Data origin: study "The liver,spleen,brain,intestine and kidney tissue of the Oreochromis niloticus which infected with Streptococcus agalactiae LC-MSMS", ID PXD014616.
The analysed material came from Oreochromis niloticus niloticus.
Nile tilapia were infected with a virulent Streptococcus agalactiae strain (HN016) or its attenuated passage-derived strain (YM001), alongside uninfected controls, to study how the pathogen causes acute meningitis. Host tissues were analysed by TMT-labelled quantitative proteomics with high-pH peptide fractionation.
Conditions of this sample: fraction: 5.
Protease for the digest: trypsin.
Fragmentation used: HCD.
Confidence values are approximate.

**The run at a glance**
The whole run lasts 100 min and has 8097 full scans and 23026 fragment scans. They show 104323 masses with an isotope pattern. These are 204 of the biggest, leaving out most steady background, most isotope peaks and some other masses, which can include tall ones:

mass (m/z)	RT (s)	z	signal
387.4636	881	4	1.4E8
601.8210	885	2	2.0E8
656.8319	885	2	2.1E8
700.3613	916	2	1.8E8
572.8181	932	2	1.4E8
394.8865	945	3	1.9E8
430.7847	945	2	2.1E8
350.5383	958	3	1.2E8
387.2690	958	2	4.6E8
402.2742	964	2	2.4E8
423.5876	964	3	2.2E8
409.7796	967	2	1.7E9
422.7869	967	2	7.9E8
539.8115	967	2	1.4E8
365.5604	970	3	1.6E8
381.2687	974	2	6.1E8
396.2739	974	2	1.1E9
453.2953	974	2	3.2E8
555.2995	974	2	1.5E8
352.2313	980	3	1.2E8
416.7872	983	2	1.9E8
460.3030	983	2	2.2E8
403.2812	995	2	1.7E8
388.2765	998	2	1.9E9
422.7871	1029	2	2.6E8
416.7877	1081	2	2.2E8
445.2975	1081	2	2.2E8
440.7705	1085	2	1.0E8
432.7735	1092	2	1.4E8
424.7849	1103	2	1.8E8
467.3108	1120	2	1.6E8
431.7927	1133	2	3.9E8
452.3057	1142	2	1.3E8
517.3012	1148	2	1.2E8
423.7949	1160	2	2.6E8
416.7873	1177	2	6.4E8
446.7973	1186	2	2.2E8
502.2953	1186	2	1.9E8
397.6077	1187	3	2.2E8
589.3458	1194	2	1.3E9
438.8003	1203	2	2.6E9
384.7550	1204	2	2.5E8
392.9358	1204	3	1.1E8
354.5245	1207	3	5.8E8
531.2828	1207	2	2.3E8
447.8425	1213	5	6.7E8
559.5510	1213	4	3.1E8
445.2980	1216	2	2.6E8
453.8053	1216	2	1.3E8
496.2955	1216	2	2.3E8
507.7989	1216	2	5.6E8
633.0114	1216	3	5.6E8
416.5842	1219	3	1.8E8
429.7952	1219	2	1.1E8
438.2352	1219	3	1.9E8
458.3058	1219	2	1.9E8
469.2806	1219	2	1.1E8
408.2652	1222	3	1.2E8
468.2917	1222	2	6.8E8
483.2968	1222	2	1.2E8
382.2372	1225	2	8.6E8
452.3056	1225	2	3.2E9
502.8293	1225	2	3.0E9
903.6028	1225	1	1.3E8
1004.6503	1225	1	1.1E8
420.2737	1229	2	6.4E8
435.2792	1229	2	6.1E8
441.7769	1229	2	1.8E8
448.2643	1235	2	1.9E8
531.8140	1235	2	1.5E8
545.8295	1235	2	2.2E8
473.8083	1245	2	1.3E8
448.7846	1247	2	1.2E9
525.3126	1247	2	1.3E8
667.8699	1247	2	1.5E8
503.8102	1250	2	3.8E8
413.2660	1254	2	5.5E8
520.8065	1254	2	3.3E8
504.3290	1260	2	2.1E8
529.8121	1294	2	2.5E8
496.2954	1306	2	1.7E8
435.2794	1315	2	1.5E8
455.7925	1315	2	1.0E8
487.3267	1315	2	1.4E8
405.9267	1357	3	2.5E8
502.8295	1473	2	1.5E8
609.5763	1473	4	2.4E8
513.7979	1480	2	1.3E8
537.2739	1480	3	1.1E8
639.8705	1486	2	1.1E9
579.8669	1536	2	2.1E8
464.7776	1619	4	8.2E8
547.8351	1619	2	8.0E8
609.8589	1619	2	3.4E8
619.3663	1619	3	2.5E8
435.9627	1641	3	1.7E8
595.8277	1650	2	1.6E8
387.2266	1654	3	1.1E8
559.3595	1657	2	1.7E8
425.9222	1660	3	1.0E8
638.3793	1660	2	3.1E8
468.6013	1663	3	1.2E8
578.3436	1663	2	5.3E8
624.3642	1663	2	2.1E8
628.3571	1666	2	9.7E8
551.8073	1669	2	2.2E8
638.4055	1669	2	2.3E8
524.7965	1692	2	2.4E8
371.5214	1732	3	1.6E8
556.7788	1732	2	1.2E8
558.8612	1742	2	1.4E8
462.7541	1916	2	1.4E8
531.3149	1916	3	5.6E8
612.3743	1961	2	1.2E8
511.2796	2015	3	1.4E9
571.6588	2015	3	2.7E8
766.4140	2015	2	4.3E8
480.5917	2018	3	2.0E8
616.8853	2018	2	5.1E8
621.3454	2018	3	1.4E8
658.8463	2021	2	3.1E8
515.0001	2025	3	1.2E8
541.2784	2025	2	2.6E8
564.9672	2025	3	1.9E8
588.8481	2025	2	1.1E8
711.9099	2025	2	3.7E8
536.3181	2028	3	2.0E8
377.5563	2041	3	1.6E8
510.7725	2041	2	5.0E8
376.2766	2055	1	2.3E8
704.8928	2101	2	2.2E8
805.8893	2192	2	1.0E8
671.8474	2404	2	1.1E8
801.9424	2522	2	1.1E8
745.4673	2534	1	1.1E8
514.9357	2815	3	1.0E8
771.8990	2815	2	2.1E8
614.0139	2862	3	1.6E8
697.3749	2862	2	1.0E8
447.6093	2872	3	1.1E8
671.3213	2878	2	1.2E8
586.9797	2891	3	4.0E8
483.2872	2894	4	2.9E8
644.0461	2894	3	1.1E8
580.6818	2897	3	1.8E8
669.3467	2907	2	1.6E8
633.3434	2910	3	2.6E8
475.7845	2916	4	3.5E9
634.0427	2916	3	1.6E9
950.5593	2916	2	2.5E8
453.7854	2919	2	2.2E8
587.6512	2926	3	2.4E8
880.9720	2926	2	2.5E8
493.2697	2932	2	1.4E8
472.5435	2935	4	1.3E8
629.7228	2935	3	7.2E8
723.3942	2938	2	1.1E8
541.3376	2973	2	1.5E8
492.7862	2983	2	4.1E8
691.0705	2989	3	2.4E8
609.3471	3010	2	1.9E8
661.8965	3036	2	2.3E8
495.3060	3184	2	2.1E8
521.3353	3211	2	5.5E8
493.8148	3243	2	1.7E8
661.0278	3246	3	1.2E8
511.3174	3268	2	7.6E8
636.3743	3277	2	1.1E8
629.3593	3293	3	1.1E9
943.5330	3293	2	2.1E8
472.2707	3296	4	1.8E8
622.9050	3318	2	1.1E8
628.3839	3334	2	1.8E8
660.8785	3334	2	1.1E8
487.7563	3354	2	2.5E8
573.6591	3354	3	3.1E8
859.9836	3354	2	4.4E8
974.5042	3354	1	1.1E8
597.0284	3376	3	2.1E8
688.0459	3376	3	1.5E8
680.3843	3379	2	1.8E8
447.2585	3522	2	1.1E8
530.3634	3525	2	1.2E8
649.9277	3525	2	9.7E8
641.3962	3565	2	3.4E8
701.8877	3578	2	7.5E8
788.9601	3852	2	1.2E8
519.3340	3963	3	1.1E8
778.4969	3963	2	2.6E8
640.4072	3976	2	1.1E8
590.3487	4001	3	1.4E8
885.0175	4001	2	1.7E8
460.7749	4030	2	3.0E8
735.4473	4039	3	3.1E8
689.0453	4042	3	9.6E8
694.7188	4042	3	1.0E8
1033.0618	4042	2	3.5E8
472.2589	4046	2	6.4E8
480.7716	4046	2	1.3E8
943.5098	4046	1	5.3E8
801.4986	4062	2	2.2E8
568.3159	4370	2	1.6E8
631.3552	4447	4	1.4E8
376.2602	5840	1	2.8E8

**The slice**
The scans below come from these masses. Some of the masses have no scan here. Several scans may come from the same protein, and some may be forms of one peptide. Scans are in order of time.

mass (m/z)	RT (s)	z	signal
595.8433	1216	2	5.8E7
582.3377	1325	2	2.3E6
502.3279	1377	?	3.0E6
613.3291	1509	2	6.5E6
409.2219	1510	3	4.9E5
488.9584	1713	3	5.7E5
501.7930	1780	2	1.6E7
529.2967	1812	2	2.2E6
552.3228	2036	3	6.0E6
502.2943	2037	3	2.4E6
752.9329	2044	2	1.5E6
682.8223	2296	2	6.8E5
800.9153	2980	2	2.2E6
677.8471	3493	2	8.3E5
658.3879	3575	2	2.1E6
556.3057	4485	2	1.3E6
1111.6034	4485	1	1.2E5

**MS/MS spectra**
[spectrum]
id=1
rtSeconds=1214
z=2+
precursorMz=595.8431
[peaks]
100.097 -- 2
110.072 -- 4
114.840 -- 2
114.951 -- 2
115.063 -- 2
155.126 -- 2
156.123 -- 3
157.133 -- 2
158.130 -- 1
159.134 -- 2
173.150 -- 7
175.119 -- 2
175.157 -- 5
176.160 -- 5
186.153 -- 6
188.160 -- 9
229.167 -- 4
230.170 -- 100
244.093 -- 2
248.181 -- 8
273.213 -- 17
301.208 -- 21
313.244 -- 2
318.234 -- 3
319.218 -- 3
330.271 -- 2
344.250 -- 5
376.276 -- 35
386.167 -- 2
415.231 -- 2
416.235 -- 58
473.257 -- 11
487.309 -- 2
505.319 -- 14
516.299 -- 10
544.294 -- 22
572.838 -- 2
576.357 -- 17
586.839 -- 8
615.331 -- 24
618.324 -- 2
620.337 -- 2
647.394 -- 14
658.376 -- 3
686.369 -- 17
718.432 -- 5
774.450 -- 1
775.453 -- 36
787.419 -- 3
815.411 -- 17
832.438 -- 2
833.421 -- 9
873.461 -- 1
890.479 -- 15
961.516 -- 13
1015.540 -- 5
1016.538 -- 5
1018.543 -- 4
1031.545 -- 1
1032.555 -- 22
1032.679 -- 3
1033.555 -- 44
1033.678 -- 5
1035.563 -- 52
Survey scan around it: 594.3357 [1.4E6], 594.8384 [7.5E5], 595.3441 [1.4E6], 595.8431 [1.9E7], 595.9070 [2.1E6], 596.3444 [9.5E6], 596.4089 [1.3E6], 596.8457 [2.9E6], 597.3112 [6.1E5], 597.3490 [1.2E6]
Assignments:
| m/z | ion |
|---|---|
| 376.276 | y1 |
| 505.319 | y2 |
| 576.357 | y3 |
| 647.394 | y4 |
| 718.432 | y5 |
| 775.453 | y6 |
| 890.479 | y7 |
| 301.208 | b1 |
| 416.235 | b2 |
| 473.257 | b3 |
| 544.294 | b4 |
| 615.331 | b5 |
| 686.369 | b6 |
| 815.411 | b7 |
| 487.309 | y2-18 |
| 873.461 | y7-17 |
| 273.213 | a1 |
| 516.299 | a4 |
| 658.376 | a6 |
| 787.419 | a7 |
| 586.839 | prec-18(2+) |
| 244.093 | internal-DGA |
| 230.170 | tag ion |
Proposed sequence: [TMT6plex]-ADGAAAEK[TMT6plex] [99%]
From: Heterochromatin protein 1-binding protein 3 (HP1BP3, I3IW99)

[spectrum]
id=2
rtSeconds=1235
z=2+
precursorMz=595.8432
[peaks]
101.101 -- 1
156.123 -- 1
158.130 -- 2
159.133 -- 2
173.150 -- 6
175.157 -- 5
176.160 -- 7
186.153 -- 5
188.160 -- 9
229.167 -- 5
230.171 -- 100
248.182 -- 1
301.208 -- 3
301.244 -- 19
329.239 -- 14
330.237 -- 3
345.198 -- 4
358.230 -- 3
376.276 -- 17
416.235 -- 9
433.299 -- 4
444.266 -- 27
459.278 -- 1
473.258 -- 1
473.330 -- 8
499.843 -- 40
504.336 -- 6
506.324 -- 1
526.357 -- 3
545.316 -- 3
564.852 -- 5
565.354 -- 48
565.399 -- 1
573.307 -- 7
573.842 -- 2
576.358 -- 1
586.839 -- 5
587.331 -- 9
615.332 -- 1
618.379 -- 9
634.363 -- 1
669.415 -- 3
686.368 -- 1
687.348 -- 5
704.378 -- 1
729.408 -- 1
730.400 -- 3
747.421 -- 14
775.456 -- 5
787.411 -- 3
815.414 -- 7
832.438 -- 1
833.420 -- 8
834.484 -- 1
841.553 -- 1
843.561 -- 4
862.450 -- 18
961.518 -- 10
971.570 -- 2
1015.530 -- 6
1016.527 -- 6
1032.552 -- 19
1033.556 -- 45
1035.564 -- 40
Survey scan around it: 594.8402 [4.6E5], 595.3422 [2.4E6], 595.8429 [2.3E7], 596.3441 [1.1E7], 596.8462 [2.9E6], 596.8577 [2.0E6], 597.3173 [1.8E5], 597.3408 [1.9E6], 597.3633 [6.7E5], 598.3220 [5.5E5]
Same precursor as scan 1 and at about the same time. Recurring here: scan 1's b2, b3, b5, b6, b7, y1, y3 and y6.
Assignments:
| m/z | ion |
|---|---|
| 376.276 | y1 |
| 576.358 | y3 |
| 775.456 | y6 |
| 301.208 | b1 |
| 416.235 | b2 |
| 473.258 | b3 |
| 615.332 | b5 |
| 686.368 | b6 |
| 815.414 | b7 |
| 787.411 | a7 |
| 586.839 | prec-18(2+) |
| 587.331 | prec-17(2+) |
| 230.171 | tag ion |
Proposed sequence: [TMT6plex]-ADGAAAEK[TMT6plex] [90%]
From: Heterochromatin protein 1-binding protein 3 (HP1BP3, I3IW99)

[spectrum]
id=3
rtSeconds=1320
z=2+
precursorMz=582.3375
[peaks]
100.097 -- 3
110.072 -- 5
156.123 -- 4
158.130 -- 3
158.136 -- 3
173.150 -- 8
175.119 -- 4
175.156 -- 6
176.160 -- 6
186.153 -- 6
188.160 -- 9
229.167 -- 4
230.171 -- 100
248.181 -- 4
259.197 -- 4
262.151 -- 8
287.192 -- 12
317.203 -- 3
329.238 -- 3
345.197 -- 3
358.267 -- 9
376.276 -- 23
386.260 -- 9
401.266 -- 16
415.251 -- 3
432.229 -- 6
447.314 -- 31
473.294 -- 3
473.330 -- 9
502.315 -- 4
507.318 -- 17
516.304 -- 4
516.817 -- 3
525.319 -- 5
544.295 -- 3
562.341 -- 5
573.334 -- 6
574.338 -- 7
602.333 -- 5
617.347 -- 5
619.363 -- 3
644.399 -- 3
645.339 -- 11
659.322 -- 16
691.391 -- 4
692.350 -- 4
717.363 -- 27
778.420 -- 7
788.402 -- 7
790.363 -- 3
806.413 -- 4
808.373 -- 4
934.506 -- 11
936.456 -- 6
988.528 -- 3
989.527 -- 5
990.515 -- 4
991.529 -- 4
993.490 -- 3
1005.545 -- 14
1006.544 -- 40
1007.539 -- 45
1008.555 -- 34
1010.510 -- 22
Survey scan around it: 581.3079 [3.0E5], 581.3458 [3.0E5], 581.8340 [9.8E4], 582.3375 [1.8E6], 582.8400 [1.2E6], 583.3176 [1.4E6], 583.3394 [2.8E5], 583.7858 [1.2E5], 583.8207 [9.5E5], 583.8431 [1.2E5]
Assignments:
| m/z | ion |
|---|---|
| 376.276 | y1 |
| 447.314 | y2 |
| 562.341 | y3 |
| 691.391 | y4 |
| 778.420 | y5 |
| 287.192 | b1 |
| 386.260 | b2 |
| 473.294 | b3 |
| 602.333 | b4 |
| 717.363 | b5 |
| 788.402 | b6 |
| 259.197 | a1 |
| 358.267 | a2 |
| 574.338 | a4 |
| 573.334 | prec-18(2+) |
| 230.171 | tag ion |
Proposed sequence: [TMT6plex]-GVSEDAK[TMT6plex] [99%]
From: Ribosomal protein S6 kinase (RPS6KA4, A0A669BVC6)

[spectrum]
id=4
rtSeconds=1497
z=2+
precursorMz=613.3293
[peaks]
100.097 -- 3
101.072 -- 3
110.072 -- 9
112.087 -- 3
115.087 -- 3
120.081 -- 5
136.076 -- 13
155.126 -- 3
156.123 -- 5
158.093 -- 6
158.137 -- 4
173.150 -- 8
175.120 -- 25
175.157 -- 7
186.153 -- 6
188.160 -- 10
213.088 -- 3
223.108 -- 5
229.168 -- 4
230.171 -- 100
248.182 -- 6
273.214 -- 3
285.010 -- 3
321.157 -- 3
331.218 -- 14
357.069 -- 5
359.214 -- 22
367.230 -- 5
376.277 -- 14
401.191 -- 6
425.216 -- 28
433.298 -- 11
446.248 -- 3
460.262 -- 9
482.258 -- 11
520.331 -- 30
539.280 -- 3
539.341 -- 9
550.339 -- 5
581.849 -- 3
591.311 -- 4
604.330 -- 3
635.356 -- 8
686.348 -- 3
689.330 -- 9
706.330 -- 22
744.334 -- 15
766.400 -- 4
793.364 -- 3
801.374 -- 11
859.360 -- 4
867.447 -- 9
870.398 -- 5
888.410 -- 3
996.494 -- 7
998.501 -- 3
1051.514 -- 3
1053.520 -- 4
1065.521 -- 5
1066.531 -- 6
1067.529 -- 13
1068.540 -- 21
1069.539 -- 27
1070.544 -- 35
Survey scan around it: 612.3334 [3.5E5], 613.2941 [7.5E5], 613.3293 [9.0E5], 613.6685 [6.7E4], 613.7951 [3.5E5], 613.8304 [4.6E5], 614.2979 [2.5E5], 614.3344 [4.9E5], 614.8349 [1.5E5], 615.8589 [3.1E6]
Assignments:
| m/z | ion |
|---|---|
| 376.277 | y1 |
| 433.298 | y2 |
| 520.331 | y3 |
| 635.356 | y4 |
| 766.400 | y5 |
| 867.447 | y6 |
| 359.214 | b1 |
| 460.262 | b2 |
| 706.330 | b4 |
| 793.364 | b5 |
| 331.218 | a1 |
| 604.330 | prec-18(2+) |
| 230.171 | tag ion |
Proposed sequence: [TMT6plex]-ETMDSGK[TMT6plex] [99%]
From: Adenylate kinase 2, mitochondrial (AK2, A0A669CJ96)

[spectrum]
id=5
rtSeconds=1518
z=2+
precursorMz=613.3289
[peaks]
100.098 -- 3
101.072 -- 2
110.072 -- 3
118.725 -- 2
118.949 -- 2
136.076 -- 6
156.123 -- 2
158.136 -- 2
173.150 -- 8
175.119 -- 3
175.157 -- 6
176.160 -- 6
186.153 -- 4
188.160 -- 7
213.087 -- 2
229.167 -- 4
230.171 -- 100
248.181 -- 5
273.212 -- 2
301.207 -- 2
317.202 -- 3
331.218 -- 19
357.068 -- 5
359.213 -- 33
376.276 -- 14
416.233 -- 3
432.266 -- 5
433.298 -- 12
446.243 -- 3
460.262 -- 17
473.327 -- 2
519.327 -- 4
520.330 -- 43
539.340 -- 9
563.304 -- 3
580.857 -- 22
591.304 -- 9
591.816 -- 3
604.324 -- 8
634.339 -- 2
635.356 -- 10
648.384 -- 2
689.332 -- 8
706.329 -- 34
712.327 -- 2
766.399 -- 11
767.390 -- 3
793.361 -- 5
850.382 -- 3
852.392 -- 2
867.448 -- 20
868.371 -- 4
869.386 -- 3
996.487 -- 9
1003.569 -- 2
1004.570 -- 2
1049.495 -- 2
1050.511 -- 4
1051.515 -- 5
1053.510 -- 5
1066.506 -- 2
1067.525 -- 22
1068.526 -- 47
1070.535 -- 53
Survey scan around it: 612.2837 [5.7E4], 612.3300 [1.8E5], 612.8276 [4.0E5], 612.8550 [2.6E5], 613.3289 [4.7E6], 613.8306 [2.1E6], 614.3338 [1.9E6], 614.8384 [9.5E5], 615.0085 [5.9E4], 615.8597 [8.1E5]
The same precursor as scan 4 and at about the same time. Recurring here: scan 4's b4, b5, y1, y2, y3, y4, y5 and y6.
Assignments:
| m/z | ion |
|---|---|
| 376.276 | y1 |
| 433.298 | y2 |
| 520.330 | y3 |
| 635.356 | y4 |
| 766.399 | y5 |
| 867.448 | y6 |
| 359.213 | b1 |
| 460.262 | b2 |
| 591.304 | b3 |
| 706.329 | b4 |
| 793.361 | b5 |
| 850.382 | b6 |
| 331.218 | a1 |
| 432.266 | a2 |
| 563.304 | a3 |
| 604.324 | prec-18(2+) |
| 230.171 | tag ion |
Proposed sequence: [TMT6plex]-ETMDSGK[TMT6plex] [99%]
From: Adenylate kinase 2, mitochondrial (AK2, A0A669CJ96)

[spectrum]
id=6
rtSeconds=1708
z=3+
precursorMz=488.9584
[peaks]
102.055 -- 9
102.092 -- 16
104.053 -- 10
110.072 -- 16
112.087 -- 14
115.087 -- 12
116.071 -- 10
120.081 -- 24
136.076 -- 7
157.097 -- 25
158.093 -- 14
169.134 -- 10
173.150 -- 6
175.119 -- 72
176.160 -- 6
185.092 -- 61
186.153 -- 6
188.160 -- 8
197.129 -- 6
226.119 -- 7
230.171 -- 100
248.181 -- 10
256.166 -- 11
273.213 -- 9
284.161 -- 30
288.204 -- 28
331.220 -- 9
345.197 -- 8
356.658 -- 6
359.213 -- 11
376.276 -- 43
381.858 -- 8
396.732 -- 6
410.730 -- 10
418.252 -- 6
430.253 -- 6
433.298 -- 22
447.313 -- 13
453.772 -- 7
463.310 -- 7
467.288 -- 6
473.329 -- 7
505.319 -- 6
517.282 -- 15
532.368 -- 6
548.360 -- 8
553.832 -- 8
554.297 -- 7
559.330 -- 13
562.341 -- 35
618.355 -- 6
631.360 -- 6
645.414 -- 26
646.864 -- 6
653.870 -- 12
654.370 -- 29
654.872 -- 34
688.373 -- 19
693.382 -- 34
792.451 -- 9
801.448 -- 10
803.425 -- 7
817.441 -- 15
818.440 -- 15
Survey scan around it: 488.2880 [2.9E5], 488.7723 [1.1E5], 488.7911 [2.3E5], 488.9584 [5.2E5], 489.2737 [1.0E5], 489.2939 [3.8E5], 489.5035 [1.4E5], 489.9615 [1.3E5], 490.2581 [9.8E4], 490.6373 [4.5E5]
Assignments:
| m/z | ion |
|---|---|
| 376.276 | y1 |
| 447.313 | y2 |
| 548.360 | y3 |
| 645.414 | y4 |
| 553.832 | y8(2+) |
| 359.213 | b1 |
| 430.253 | b2 |
| 517.282 | b3 |
| 410.730 | b5(2+) |
| 803.425 | b5-17 |
| 331.220 | a1 |
| 102.055 | Imm-E |
| 112.087 | Imm-R-17 |
| 120.081 | Imm-F |
| 230.171 | tag ion |
Proposed sequence: [TMT6plex]-EASFRPTAK[TMT6plex] [98%]
From: Serine/threonine-protein kinase 24 (STK24, I3JPE8)

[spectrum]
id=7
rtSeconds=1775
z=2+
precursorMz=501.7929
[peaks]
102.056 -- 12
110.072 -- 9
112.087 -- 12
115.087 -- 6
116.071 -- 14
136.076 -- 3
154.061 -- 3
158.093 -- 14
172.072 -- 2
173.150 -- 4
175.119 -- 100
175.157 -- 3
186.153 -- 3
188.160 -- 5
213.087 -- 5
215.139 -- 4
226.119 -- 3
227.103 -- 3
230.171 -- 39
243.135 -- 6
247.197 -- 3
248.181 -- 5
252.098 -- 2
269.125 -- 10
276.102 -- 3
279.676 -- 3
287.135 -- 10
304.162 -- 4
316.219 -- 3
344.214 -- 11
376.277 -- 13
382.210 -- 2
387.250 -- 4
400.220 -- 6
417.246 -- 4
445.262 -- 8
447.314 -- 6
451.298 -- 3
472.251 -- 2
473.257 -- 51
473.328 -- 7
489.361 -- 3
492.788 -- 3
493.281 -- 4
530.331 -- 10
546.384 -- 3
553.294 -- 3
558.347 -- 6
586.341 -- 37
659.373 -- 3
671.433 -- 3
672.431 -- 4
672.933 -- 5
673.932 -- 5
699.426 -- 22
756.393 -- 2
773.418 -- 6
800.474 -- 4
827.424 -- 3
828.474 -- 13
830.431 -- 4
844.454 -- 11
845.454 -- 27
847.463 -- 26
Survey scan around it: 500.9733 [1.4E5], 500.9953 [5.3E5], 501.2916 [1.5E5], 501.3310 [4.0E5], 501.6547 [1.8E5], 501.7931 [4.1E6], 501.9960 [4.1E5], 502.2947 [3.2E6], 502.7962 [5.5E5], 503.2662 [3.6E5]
Assignments:
| m/z | ion |
|---|---|
| 175.119 | y1 |
| 304.162 | y2 |
| 417.246 | y3 |
| 530.331 | y4 |
| 659.373 | y5 |
| 344.214 | b2 |
| 473.257 | b3 |
| 586.341 | b4 |
| 699.426 | b5 |
| 828.474 | b6 |
| 158.093 | y1-17 |
| 287.135 | y2-17 |
| 400.220 | y3-17 |
| 316.219 | a2 |
| 445.262 | a3 |
| 558.347 | a4 |
| 671.433 | a5 |
| 800.474 | a6 |
| 492.788 | prec-18(2+) |
| 493.281 | prec-17(2+) |
| 215.139 | internal-EL-28 |
| 243.135 | internal-EL |
| 102.056 | Imm-E |
| 112.087 | Imm-R-17 |
| 230.171 | tag ion |
Proposed sequence: [TMT6plex]-GGELLER [95%]
From: Ribosomal protein S6 kinase (RPS6KA4, A0A669BVC6)

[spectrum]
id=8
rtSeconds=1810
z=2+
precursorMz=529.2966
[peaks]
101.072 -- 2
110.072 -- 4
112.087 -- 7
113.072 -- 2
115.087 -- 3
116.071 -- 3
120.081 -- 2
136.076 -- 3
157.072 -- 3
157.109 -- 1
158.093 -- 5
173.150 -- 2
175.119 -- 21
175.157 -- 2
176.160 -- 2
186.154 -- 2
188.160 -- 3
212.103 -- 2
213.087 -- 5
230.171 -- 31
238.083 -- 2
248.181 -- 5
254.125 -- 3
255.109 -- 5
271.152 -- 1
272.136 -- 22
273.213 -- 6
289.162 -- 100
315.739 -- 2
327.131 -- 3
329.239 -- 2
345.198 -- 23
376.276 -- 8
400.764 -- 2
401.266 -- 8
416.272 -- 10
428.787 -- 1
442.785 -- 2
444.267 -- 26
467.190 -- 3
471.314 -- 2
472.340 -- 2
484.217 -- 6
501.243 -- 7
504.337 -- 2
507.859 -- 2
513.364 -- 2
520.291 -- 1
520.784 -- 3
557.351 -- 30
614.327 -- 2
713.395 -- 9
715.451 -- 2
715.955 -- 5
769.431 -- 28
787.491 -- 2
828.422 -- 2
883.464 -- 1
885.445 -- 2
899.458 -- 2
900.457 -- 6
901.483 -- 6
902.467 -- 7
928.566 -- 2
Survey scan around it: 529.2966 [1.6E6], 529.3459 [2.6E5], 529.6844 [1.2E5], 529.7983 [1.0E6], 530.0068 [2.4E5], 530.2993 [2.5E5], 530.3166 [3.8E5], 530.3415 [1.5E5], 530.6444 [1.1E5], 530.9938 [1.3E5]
Assignments:
| m/z | ion |
|---|---|
| 175.119 | y1 |
| 289.162 | y2 |
| 501.243 | y4 |
| 614.327 | y5 |
| 713.395 | y6 |
| 345.198 | b1 |
| 444.267 | b2 |
| 557.351 | b3 |
| 769.431 | b5 |
| 157.109 | y1-18 |
| 158.093 | y1-17 |
| 271.152 | y2-18 |
| 272.136 | y2-17 |
| 484.217 | y4-17 |
| 416.272 | a2 |
| 520.291 | prec-18(2+) |
| 520.784 | prec-17(2+) |
| 213.087 | internal-PD |
| 327.131 | internal-PDN |
| 112.087 | Imm-R-17 |
| 230.171 | tag ion |
Proposed sequence: [TMT6plex]-DVLPDNR [95%]
From: Tripeptidyl-peptidase 2 (TPP2, A0A669EWT9)

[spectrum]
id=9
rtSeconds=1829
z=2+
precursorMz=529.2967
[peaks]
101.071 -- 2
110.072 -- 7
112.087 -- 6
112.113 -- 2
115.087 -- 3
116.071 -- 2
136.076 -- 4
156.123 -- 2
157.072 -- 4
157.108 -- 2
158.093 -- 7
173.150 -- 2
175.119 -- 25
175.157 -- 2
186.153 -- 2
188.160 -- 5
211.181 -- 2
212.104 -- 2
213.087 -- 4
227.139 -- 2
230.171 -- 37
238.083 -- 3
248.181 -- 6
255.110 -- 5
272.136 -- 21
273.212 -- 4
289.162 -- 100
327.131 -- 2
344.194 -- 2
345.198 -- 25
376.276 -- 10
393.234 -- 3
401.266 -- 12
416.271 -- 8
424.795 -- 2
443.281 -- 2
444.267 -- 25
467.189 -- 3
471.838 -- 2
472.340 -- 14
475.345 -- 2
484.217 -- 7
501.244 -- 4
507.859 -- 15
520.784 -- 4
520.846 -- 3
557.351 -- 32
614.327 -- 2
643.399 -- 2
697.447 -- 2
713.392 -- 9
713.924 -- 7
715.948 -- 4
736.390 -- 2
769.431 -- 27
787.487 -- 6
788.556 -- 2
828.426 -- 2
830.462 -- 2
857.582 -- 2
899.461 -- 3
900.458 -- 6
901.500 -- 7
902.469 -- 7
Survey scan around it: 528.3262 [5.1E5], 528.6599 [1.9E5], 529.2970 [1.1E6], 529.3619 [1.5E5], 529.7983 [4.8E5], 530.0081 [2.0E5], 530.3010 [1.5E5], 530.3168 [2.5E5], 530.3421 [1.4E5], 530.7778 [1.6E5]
The same precursor as scan 8 and at about the same time. The peaks in common include that scan's b2, b3, b5, y1, y2, y4, y5 and y6.
Assignments:
| m/z | ion |
|---|---|
| 175.119 | y1 |
| 289.162 | y2 |
| 501.244 | y4 |
| 614.327 | y5 |
| 713.392 | y6 |
| 345.198 | b1 |
| 444.267 | b2 |
| 557.351 | b3 |
| 769.431 | b5 |
| 157.108 | y1-18 |
| 158.093 | y1-17 |
| 272.136 | y2-17 |
| 484.217 | y4-17 |
| 416.271 | a2 |
| 520.784 | prec-17(2+) |
| 213.087 | internal-PD |
| 327.131 | internal-PDN |
| 112.087 | Imm-R-17 |
| 230.171 | tag ion |
Proposed sequence: [TMT6plex]-DVLPDNR [95%]
From: Tripeptidyl-peptidase 2 (TPP2, A0A669EWT9)

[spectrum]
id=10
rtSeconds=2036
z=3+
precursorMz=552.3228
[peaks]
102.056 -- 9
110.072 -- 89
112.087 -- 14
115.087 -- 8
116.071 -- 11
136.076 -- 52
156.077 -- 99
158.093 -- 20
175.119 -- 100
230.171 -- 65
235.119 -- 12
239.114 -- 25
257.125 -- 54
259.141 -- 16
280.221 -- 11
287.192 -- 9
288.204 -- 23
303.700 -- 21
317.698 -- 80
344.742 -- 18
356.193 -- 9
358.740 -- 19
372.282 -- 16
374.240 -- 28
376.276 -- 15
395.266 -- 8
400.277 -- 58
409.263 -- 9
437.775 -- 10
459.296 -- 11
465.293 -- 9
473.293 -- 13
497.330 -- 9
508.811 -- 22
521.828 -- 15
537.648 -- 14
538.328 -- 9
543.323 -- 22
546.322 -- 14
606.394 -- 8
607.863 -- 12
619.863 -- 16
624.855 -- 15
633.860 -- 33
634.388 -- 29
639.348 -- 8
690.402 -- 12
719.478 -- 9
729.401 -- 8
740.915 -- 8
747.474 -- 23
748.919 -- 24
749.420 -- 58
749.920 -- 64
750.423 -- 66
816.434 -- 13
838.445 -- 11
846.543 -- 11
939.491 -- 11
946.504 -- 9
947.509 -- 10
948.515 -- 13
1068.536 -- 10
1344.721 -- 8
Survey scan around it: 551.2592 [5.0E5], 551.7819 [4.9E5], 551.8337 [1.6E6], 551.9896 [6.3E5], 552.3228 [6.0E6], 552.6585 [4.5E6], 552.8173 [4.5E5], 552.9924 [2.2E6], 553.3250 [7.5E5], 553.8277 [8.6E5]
Assignments:
| m/z | ion |
|---|---|
| 175.119 | y1 |
| 639.348 | y5 |
| 838.445 | y8 |
| 939.491 | y9 |
| 1068.536 | y10 |
| 358.740 | b2(2+) |
| 409.263 | b3(2+) |
| 437.775 | b4(2+) |
| 473.293 | b5(2+) |
| 508.811 | b6(2+) |
| 633.860 | b8(2+) |
| 690.402 | b9(2+) |
| 158.093 | y1-17 |
| 259.141 | y2-17 |
| 543.323 | b7-18(2+) |
| 624.855 | b8-18(2+) |
| 546.322 | prec-18(3+) |
| 102.056 | Imm-E |
| 112.087 | Imm-R-17 |
| 136.076 | Imm-Y |
| 230.171 | tag ion |
Proposed sequence: [TMT6plex]-K[TMT6plex]ETGAASYLTR [99%]
From: Tripeptidyl-peptidase 2 (TPP2, A0A669EWT9)

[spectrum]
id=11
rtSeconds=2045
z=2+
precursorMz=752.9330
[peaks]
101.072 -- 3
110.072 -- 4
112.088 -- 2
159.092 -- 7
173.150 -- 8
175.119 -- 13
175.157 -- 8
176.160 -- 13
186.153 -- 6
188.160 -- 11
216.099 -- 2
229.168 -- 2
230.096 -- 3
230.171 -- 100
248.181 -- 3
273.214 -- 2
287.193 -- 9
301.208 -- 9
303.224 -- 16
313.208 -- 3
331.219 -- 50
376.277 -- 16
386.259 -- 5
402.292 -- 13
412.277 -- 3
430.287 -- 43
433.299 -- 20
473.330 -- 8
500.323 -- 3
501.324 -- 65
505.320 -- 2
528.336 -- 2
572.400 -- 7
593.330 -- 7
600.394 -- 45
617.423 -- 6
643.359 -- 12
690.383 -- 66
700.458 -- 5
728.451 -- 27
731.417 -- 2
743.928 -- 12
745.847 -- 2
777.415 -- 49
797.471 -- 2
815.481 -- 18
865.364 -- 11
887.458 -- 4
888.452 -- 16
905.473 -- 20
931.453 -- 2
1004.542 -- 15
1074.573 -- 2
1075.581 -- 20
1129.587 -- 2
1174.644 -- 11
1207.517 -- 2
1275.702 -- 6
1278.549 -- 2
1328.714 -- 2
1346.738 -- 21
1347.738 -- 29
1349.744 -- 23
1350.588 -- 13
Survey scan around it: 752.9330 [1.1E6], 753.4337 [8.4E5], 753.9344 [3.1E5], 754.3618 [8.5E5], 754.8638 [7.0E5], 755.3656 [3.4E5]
Assignments:
| m/z | ion |
|---|---|
| 376.277 | y1 |
| 433.299 | y2 |
| 593.330 | y3 |
| 690.383 | y4 |
| 777.415 | y5 |
| 905.473 | y6 |
| 1004.542 | y7 |
| 1075.581 | y8 |
| 1174.644 | y9 |
| 331.219 | b1 |
| 430.287 | b2 |
| 501.324 | b3 |
| 600.394 | b4 |
| 728.451 | b5 |
| 815.481 | b6 |
| 1129.587 | b9 |
| 887.458 | y6-18 |
| 888.452 | y6-17 |
| 412.277 | b2-18 |
| 797.471 | b6-18 |
| 303.224 | a1 |
| 402.292 | a2 |
| 473.330 | a3 |
| 572.400 | a4 |
| 700.458 | a5 |
| 743.928 | prec-18(2+) |
| 216.099 | internal-QS |
| 101.072 | Imm-Q |
| 230.171 | tag ion |
Proposed sequence: [TMT6plex]-TVAVQSPC[Carbamidomethyl]GK[TMT6plex] [99%]
From: Very long-chain specific acyl-CoA dehydrogenase, mitochondrial (ACADVL, I3JB46)

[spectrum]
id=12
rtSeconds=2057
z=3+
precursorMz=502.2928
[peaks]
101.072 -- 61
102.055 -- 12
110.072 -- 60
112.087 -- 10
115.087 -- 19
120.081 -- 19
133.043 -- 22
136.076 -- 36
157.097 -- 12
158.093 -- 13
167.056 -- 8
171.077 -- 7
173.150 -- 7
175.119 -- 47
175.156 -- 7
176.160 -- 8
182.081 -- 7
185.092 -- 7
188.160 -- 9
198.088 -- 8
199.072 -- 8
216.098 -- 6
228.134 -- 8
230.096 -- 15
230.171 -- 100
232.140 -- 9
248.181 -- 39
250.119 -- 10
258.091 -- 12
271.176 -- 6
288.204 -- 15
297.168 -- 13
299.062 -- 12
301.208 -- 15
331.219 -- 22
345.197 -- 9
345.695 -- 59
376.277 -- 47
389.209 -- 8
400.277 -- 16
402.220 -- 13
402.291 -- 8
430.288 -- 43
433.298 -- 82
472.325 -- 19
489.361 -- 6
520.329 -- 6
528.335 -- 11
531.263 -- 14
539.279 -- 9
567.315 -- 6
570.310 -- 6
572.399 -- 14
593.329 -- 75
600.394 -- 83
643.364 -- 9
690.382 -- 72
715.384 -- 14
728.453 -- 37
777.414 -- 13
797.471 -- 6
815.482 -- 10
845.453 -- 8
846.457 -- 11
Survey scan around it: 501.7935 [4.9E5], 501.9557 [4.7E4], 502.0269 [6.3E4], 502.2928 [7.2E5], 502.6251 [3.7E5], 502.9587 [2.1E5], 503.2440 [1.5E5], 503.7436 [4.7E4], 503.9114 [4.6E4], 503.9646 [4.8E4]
Same neutral mass as scan 11, in a different charge state and at about the same time. Recurring here: scan 11's b4, b5, b6, y1, y2, y3, y4 and y5.
Assignments:
| m/z | ion |
|---|---|
| 376.277 | y1 |
| 433.298 | y2 |
| 593.329 | y3 |
| 297.168 | y3(2+) |
| 690.382 | y4 |
| 345.695 | y4(2+) |
| 777.414 | y5 |
| 389.209 | y5(2+) |
| 331.219 | b1 |
| 430.288 | b2 |
| 600.394 | b4 |
| 728.453 | b5 |
| 815.482 | b6 |
| 797.471 | b6-18 |
| 402.291 | a2 |
| 572.399 | a4 |
| 157.097 | internal-SP-28 |
| 185.092 | internal-SP |
| 198.088 | internal-QS-18 |
| 216.098 | internal-QS |
| 228.134 | internal-VQ |
| 230.096 | internal-PC[Carbamidomethyl]-28 |
| 258.091 | internal-PC[Carbamidomethyl] |
| 101.072 | Imm-Q |
| 133.043 | Imm-C(cam) |
| 230.171 | tag ion |
Proposed sequence: [TMT6plex]-TVAVQSPC[Carbamidomethyl]GK[TMT6plex] [99%]
From: Very long-chain specific acyl-CoA dehydrogenase, mitochondrial (ACADVL, I3JB46)

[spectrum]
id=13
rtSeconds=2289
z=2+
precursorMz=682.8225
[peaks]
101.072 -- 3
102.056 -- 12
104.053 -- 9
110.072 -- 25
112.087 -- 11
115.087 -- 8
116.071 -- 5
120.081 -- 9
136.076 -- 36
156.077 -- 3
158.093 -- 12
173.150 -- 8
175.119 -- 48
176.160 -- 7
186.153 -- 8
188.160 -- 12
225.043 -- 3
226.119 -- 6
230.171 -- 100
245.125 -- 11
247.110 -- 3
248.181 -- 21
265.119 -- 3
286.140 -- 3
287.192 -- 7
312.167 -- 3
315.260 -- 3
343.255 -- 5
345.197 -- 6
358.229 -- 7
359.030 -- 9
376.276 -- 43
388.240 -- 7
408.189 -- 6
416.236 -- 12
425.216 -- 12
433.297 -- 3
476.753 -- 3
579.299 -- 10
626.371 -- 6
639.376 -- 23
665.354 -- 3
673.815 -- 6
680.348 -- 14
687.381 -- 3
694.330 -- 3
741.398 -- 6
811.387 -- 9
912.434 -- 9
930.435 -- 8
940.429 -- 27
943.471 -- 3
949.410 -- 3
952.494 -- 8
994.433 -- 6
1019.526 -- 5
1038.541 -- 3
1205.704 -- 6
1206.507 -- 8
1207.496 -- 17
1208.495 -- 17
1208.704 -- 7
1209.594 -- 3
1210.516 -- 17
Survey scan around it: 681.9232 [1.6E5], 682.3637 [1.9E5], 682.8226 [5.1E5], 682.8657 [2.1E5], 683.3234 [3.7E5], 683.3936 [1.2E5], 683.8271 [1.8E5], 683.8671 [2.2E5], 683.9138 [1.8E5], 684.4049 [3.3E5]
Assignments:
| m/z | ion |
|---|---|
| 175.119 | y1 |
| 425.216 | y3 |
| 949.410 | y7 |
| 287.192 | b1 |
| 416.236 | b2 |
| 579.299 | b3 |
| 680.348 | b4 |
| 811.387 | b5 |
| 940.429 | b6 |
| 158.093 | y1-17 |
| 245.125 | y2-17 |
| 408.189 | y3-17 |
| 388.240 | a2 |
| 912.434 | a6 |
| 673.815 | prec-18(2+) |
| 102.056 | Imm-E |
| 104.053 | Imm-M |
| 112.087 | Imm-R-17 |
| 136.076 | Imm-Y |
| 230.171 | tag ion |
Proposed sequence: [TMT6plex]-GEYTMEYSR [99%]
From: Elongation factor G, mitochondrial (GFM1, I3J7A5)

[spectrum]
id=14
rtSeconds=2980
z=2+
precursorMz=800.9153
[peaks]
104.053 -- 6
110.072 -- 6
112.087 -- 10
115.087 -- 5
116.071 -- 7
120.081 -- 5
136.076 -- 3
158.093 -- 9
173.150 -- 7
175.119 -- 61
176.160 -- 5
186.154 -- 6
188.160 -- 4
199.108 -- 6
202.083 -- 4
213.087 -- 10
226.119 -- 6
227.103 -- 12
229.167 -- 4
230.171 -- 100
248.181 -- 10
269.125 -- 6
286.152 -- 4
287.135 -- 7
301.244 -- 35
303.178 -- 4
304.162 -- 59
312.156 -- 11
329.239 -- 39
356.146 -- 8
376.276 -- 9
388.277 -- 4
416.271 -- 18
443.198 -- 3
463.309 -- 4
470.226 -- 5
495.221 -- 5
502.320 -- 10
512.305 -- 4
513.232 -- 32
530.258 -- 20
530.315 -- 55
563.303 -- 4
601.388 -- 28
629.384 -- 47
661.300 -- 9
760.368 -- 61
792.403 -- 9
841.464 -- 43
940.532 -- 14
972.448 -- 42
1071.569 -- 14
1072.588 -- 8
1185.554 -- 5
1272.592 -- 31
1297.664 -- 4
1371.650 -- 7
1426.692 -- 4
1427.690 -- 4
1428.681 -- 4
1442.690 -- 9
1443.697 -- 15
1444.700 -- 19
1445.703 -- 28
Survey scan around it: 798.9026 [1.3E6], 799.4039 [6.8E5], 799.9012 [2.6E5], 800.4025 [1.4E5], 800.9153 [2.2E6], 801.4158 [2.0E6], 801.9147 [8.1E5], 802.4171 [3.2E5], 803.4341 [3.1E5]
Assignments:
| m/z | ion |
|---|---|
| 175.119 | y1 |
| 304.162 | y2 |
| 530.258 | y4 |
| 661.300 | y5 |
| 760.368 | y6 |
| 972.448 | y8 |
| 1185.554 | y10 |
| 1272.592 | y11 |
| 329.239 | b1 |
| 416.271 | b2 |
| 530.315 | b3 |
| 629.384 | b4 |
| 841.464 | b6 |
| 940.532 | b7 |
| 1071.569 | b8 |
| 1297.664 | b10 |
| 158.093 | y1-17 |
| 286.152 | y2-18 |
| 287.135 | y2-17 |
| 513.232 | y4-17 |
| 512.305 | b3-18 |
| 301.244 | a1 |
| 388.277 | a2 |
| 502.320 | a3 |
| 601.388 | a4 |
| 792.403 | prec-17(2+) |
| 199.108 | internal-PE-28 |
| 202.083 | internal-SN |
| 213.087 | internal-PD |
| 227.103 | internal-PE |
| 312.156 | internal-VPD |
| 356.146 | internal-PEE |
| 443.198 | internal-PDVM |
| 104.053 | Imm-M |
| 112.087 | Imm-R-17 |
| 230.171 | tag ion |
Proposed sequence: [TMT6plex]-VSNVPDVMPEER [99%]
From: NID domain-containing protein (nmi, I3KLF5)

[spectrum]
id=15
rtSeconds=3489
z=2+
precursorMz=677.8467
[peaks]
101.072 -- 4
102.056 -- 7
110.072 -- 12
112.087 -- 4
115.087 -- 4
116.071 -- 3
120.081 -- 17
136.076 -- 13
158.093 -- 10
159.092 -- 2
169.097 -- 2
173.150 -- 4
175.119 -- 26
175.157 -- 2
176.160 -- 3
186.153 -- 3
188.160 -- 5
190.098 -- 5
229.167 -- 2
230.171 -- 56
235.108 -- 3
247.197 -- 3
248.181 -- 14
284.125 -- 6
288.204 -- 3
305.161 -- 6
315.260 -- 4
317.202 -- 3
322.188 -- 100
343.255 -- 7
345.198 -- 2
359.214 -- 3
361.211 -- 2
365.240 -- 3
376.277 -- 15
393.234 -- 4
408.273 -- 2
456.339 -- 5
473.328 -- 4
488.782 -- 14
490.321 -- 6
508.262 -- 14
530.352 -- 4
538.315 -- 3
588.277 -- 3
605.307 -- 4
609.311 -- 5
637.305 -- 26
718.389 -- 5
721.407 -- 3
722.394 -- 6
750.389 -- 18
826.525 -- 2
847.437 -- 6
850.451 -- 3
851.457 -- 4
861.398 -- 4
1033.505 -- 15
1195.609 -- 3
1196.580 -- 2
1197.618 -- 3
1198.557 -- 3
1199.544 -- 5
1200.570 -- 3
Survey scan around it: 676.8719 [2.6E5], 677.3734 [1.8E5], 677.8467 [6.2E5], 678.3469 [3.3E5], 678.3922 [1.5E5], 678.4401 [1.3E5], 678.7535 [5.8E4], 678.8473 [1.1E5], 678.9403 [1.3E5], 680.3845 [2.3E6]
Assignments:
| m/z | ion |
|---|---|
| 175.119 | y1 |
| 322.188 | y2 |
| 605.307 | y5 |
| 718.389 | y6 |
| 393.234 | b1 |
| 508.262 | b2 |
| 637.305 | b3 |
| 750.389 | b4 |
| 847.437 | b5 |
| 1033.505 | b7 |
| 158.093 | y1-17 |
| 305.161 | y2-17 |
| 588.277 | y5-17 |
| 365.240 | a1 |
| 609.311 | a3 |
| 722.394 | a4 |
| 169.097 | internal-PA |
| 284.125 | internal-PAD |
| 102.056 | Imm-E |
| 112.087 | Imm-R-17 |
| 120.081 | Imm-F |
| 136.076 | Imm-Y |
| 230.171 | tag ion |
Proposed sequence: [TMT6plex]-YDEIPADFR [99%]
From: Elongation factor G, mitochondrial (GFM1, I3J7A5)

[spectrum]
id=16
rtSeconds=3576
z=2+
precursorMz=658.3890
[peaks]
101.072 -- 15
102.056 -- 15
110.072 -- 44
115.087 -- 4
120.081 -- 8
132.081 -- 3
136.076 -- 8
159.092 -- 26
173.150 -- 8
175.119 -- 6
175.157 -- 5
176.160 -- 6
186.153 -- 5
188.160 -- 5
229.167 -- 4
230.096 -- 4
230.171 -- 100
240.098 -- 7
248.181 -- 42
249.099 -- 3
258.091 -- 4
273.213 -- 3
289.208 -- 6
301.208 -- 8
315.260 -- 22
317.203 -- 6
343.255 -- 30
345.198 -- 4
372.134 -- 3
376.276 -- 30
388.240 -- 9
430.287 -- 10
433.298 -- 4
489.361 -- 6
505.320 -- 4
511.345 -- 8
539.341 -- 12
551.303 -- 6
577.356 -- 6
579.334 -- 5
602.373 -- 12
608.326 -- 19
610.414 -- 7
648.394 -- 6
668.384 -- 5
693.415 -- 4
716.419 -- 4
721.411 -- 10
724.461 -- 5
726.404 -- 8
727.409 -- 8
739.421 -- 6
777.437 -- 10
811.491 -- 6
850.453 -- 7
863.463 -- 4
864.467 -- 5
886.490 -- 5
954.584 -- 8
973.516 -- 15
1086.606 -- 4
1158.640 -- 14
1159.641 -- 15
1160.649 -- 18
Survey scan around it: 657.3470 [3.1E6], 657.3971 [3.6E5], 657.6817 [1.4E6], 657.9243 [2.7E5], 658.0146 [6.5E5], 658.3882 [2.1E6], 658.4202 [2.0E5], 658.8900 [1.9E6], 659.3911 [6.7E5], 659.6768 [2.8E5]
Assignments:
| m/z | ion |
|---|---|
| 376.276 | y1 |
| 539.341 | y2 |
| 668.384 | y3 |
| 739.421 | y4 |
| 886.490 | y5 |
| 973.516 | y6 |
| 343.255 | b1 |
| 430.287 | b2 |
| 577.356 | b3 |
| 648.394 | b4 |
| 777.437 | b5 |
| 721.411 | y4-18 |
| 315.260 | a1 |
| 102.056 | Imm-E |
| 120.081 | Imm-F |
| 136.076 | Imm-Y |
| 230.171 | tag ion |
Proposed sequence: [TMT6plex]-LSFAEYK[TMT6plex] [99%]
From: DNA replication licensing factor MCM6 (MCM6, I3KF26)
Looks chimeric with: [TMT6plex]-APLVNSWPC[Carbamidomethyl]NPEK[TMT6plex] (3+, m/z 657.36): y2 505.320, b3 511.345, y3 602.373, b4 610.414, y4 716.419, b5 724.461, b6 811.491

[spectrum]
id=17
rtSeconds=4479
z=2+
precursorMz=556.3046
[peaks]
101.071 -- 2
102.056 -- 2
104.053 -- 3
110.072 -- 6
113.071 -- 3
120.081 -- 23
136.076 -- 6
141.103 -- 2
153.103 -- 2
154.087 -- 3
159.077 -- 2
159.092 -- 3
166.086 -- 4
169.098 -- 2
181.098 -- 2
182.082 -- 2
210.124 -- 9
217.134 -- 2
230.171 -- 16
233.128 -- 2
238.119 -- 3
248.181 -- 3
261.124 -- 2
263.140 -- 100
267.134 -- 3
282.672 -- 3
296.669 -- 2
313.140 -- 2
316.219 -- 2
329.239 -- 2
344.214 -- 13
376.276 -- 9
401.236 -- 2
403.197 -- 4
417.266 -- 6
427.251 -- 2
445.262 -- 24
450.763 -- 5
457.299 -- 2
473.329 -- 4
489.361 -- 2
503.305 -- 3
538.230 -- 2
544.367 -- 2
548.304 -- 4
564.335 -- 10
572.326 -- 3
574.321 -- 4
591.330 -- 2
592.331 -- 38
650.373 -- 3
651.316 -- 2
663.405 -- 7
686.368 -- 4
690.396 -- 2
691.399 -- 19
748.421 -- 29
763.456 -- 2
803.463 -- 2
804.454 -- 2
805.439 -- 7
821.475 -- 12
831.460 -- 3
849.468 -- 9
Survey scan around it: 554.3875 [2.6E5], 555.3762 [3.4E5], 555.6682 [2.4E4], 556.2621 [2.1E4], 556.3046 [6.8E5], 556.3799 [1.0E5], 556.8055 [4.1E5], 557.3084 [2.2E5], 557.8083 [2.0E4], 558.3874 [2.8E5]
Assignments:
| m/z | ion |
|---|---|
| 166.086 | y1 |
| 263.140 | y2 |
| 344.214 | b1 |
| 445.262 | b2 |
| 592.331 | b3 |
| 691.399 | b4 |
| 748.421 | b5 |
| 849.468 | b6 |
| 403.197 | y4-18 |
| 427.251 | b2-18 |
| 574.321 | b3-18 |
| 831.460 | b6-18 |
| 316.219 | a1 |
| 417.266 | a2 |
| 564.335 | a3 |
| 663.405 | a4 |
| 821.475 | a6 |
| 159.077 | internal-GT |
| 120.081 | Imm-F |
| 230.171 | tag ion |
Proposed sequence: [TMT6plex]-NTFVGTPF [99%]
From: Serine/threonine-protein kinase 24 (STK24, I3JPE8)

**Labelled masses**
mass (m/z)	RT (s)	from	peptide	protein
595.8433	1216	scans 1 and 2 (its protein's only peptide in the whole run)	[TMT6plex]-ADGAAAEK[TMT6plex]	HP1BP3 (rests on one peptide)
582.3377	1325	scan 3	[TMT6plex]-GVSEDAK[TMT6plex]	RPS6KA4
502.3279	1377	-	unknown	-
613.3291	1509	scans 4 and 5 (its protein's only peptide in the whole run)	[TMT6plex]-ETMDSGK[TMT6plex]	AK2 (rests on one peptide)
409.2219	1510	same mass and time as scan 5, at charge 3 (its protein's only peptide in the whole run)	[TMT6plex]-ETMDSGK[TMT6plex]	AK2 (rests on one peptide)
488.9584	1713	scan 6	[TMT6plex]-EASFRPTAK[TMT6plex]	STK24
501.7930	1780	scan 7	[TMT6plex]-GGELLER	RPS6KA4
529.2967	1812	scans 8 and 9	[TMT6plex]-DVLPDNR	TPP2
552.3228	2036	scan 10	[TMT6plex]-K[TMT6plex]ETGAASYLTR	TPP2
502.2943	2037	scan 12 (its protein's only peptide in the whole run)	[TMT6plex]-TVAVQSPC[Carbamidomethyl]GK[TMT6plex]	ACADVL (rests on one peptide)
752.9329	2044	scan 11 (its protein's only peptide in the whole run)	[TMT6plex]-TVAVQSPC[Carbamidomethyl]GK[TMT6plex]	ACADVL (rests on one peptide)
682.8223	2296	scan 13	[TMT6plex]-GEYTMEYSR	GFM1
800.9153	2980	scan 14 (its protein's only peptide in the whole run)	[TMT6plex]-VSNVPDVMPEER	nmi (rests on one peptide)
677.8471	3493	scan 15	[TMT6plex]-YDEIPADFR	GFM1
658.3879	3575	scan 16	[TMT6plex]-LSFAEYK[TMT6plex]	MCM6
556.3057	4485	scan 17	[TMT6plex]-NTFVGTPF	STK24
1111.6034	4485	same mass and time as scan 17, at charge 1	[TMT6plex]-NTFVGTPF	STK24

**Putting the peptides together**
- Scans 3 and 7: 2 peptides of Ribosomal protein S6 kinase (RPS6KA4, A0A669BVC6). These scans cover residues 505-511 and 657-663 of its 792 residues.
- Scans 6 and 17: 2 peptides of Serine/threonine-protein kinase 24 (STK24, I3JPE8). These scans cover residues 177-184 and 258-266 of its 468 residues.
- Scans 8, 9 and 10: 2 peptides of Tripeptidyl-peptidase 2 (TPP2, A0A669EWT9). These scans cover residues 19-29 and 812-818 of its 1277 residues.
- Scans 13 and 15: 2 peptides of Elongation factor G, mitochondrial (GFM1, I3J7A5). These scans cover residues 233-241 and 708-716 of its 748 residues.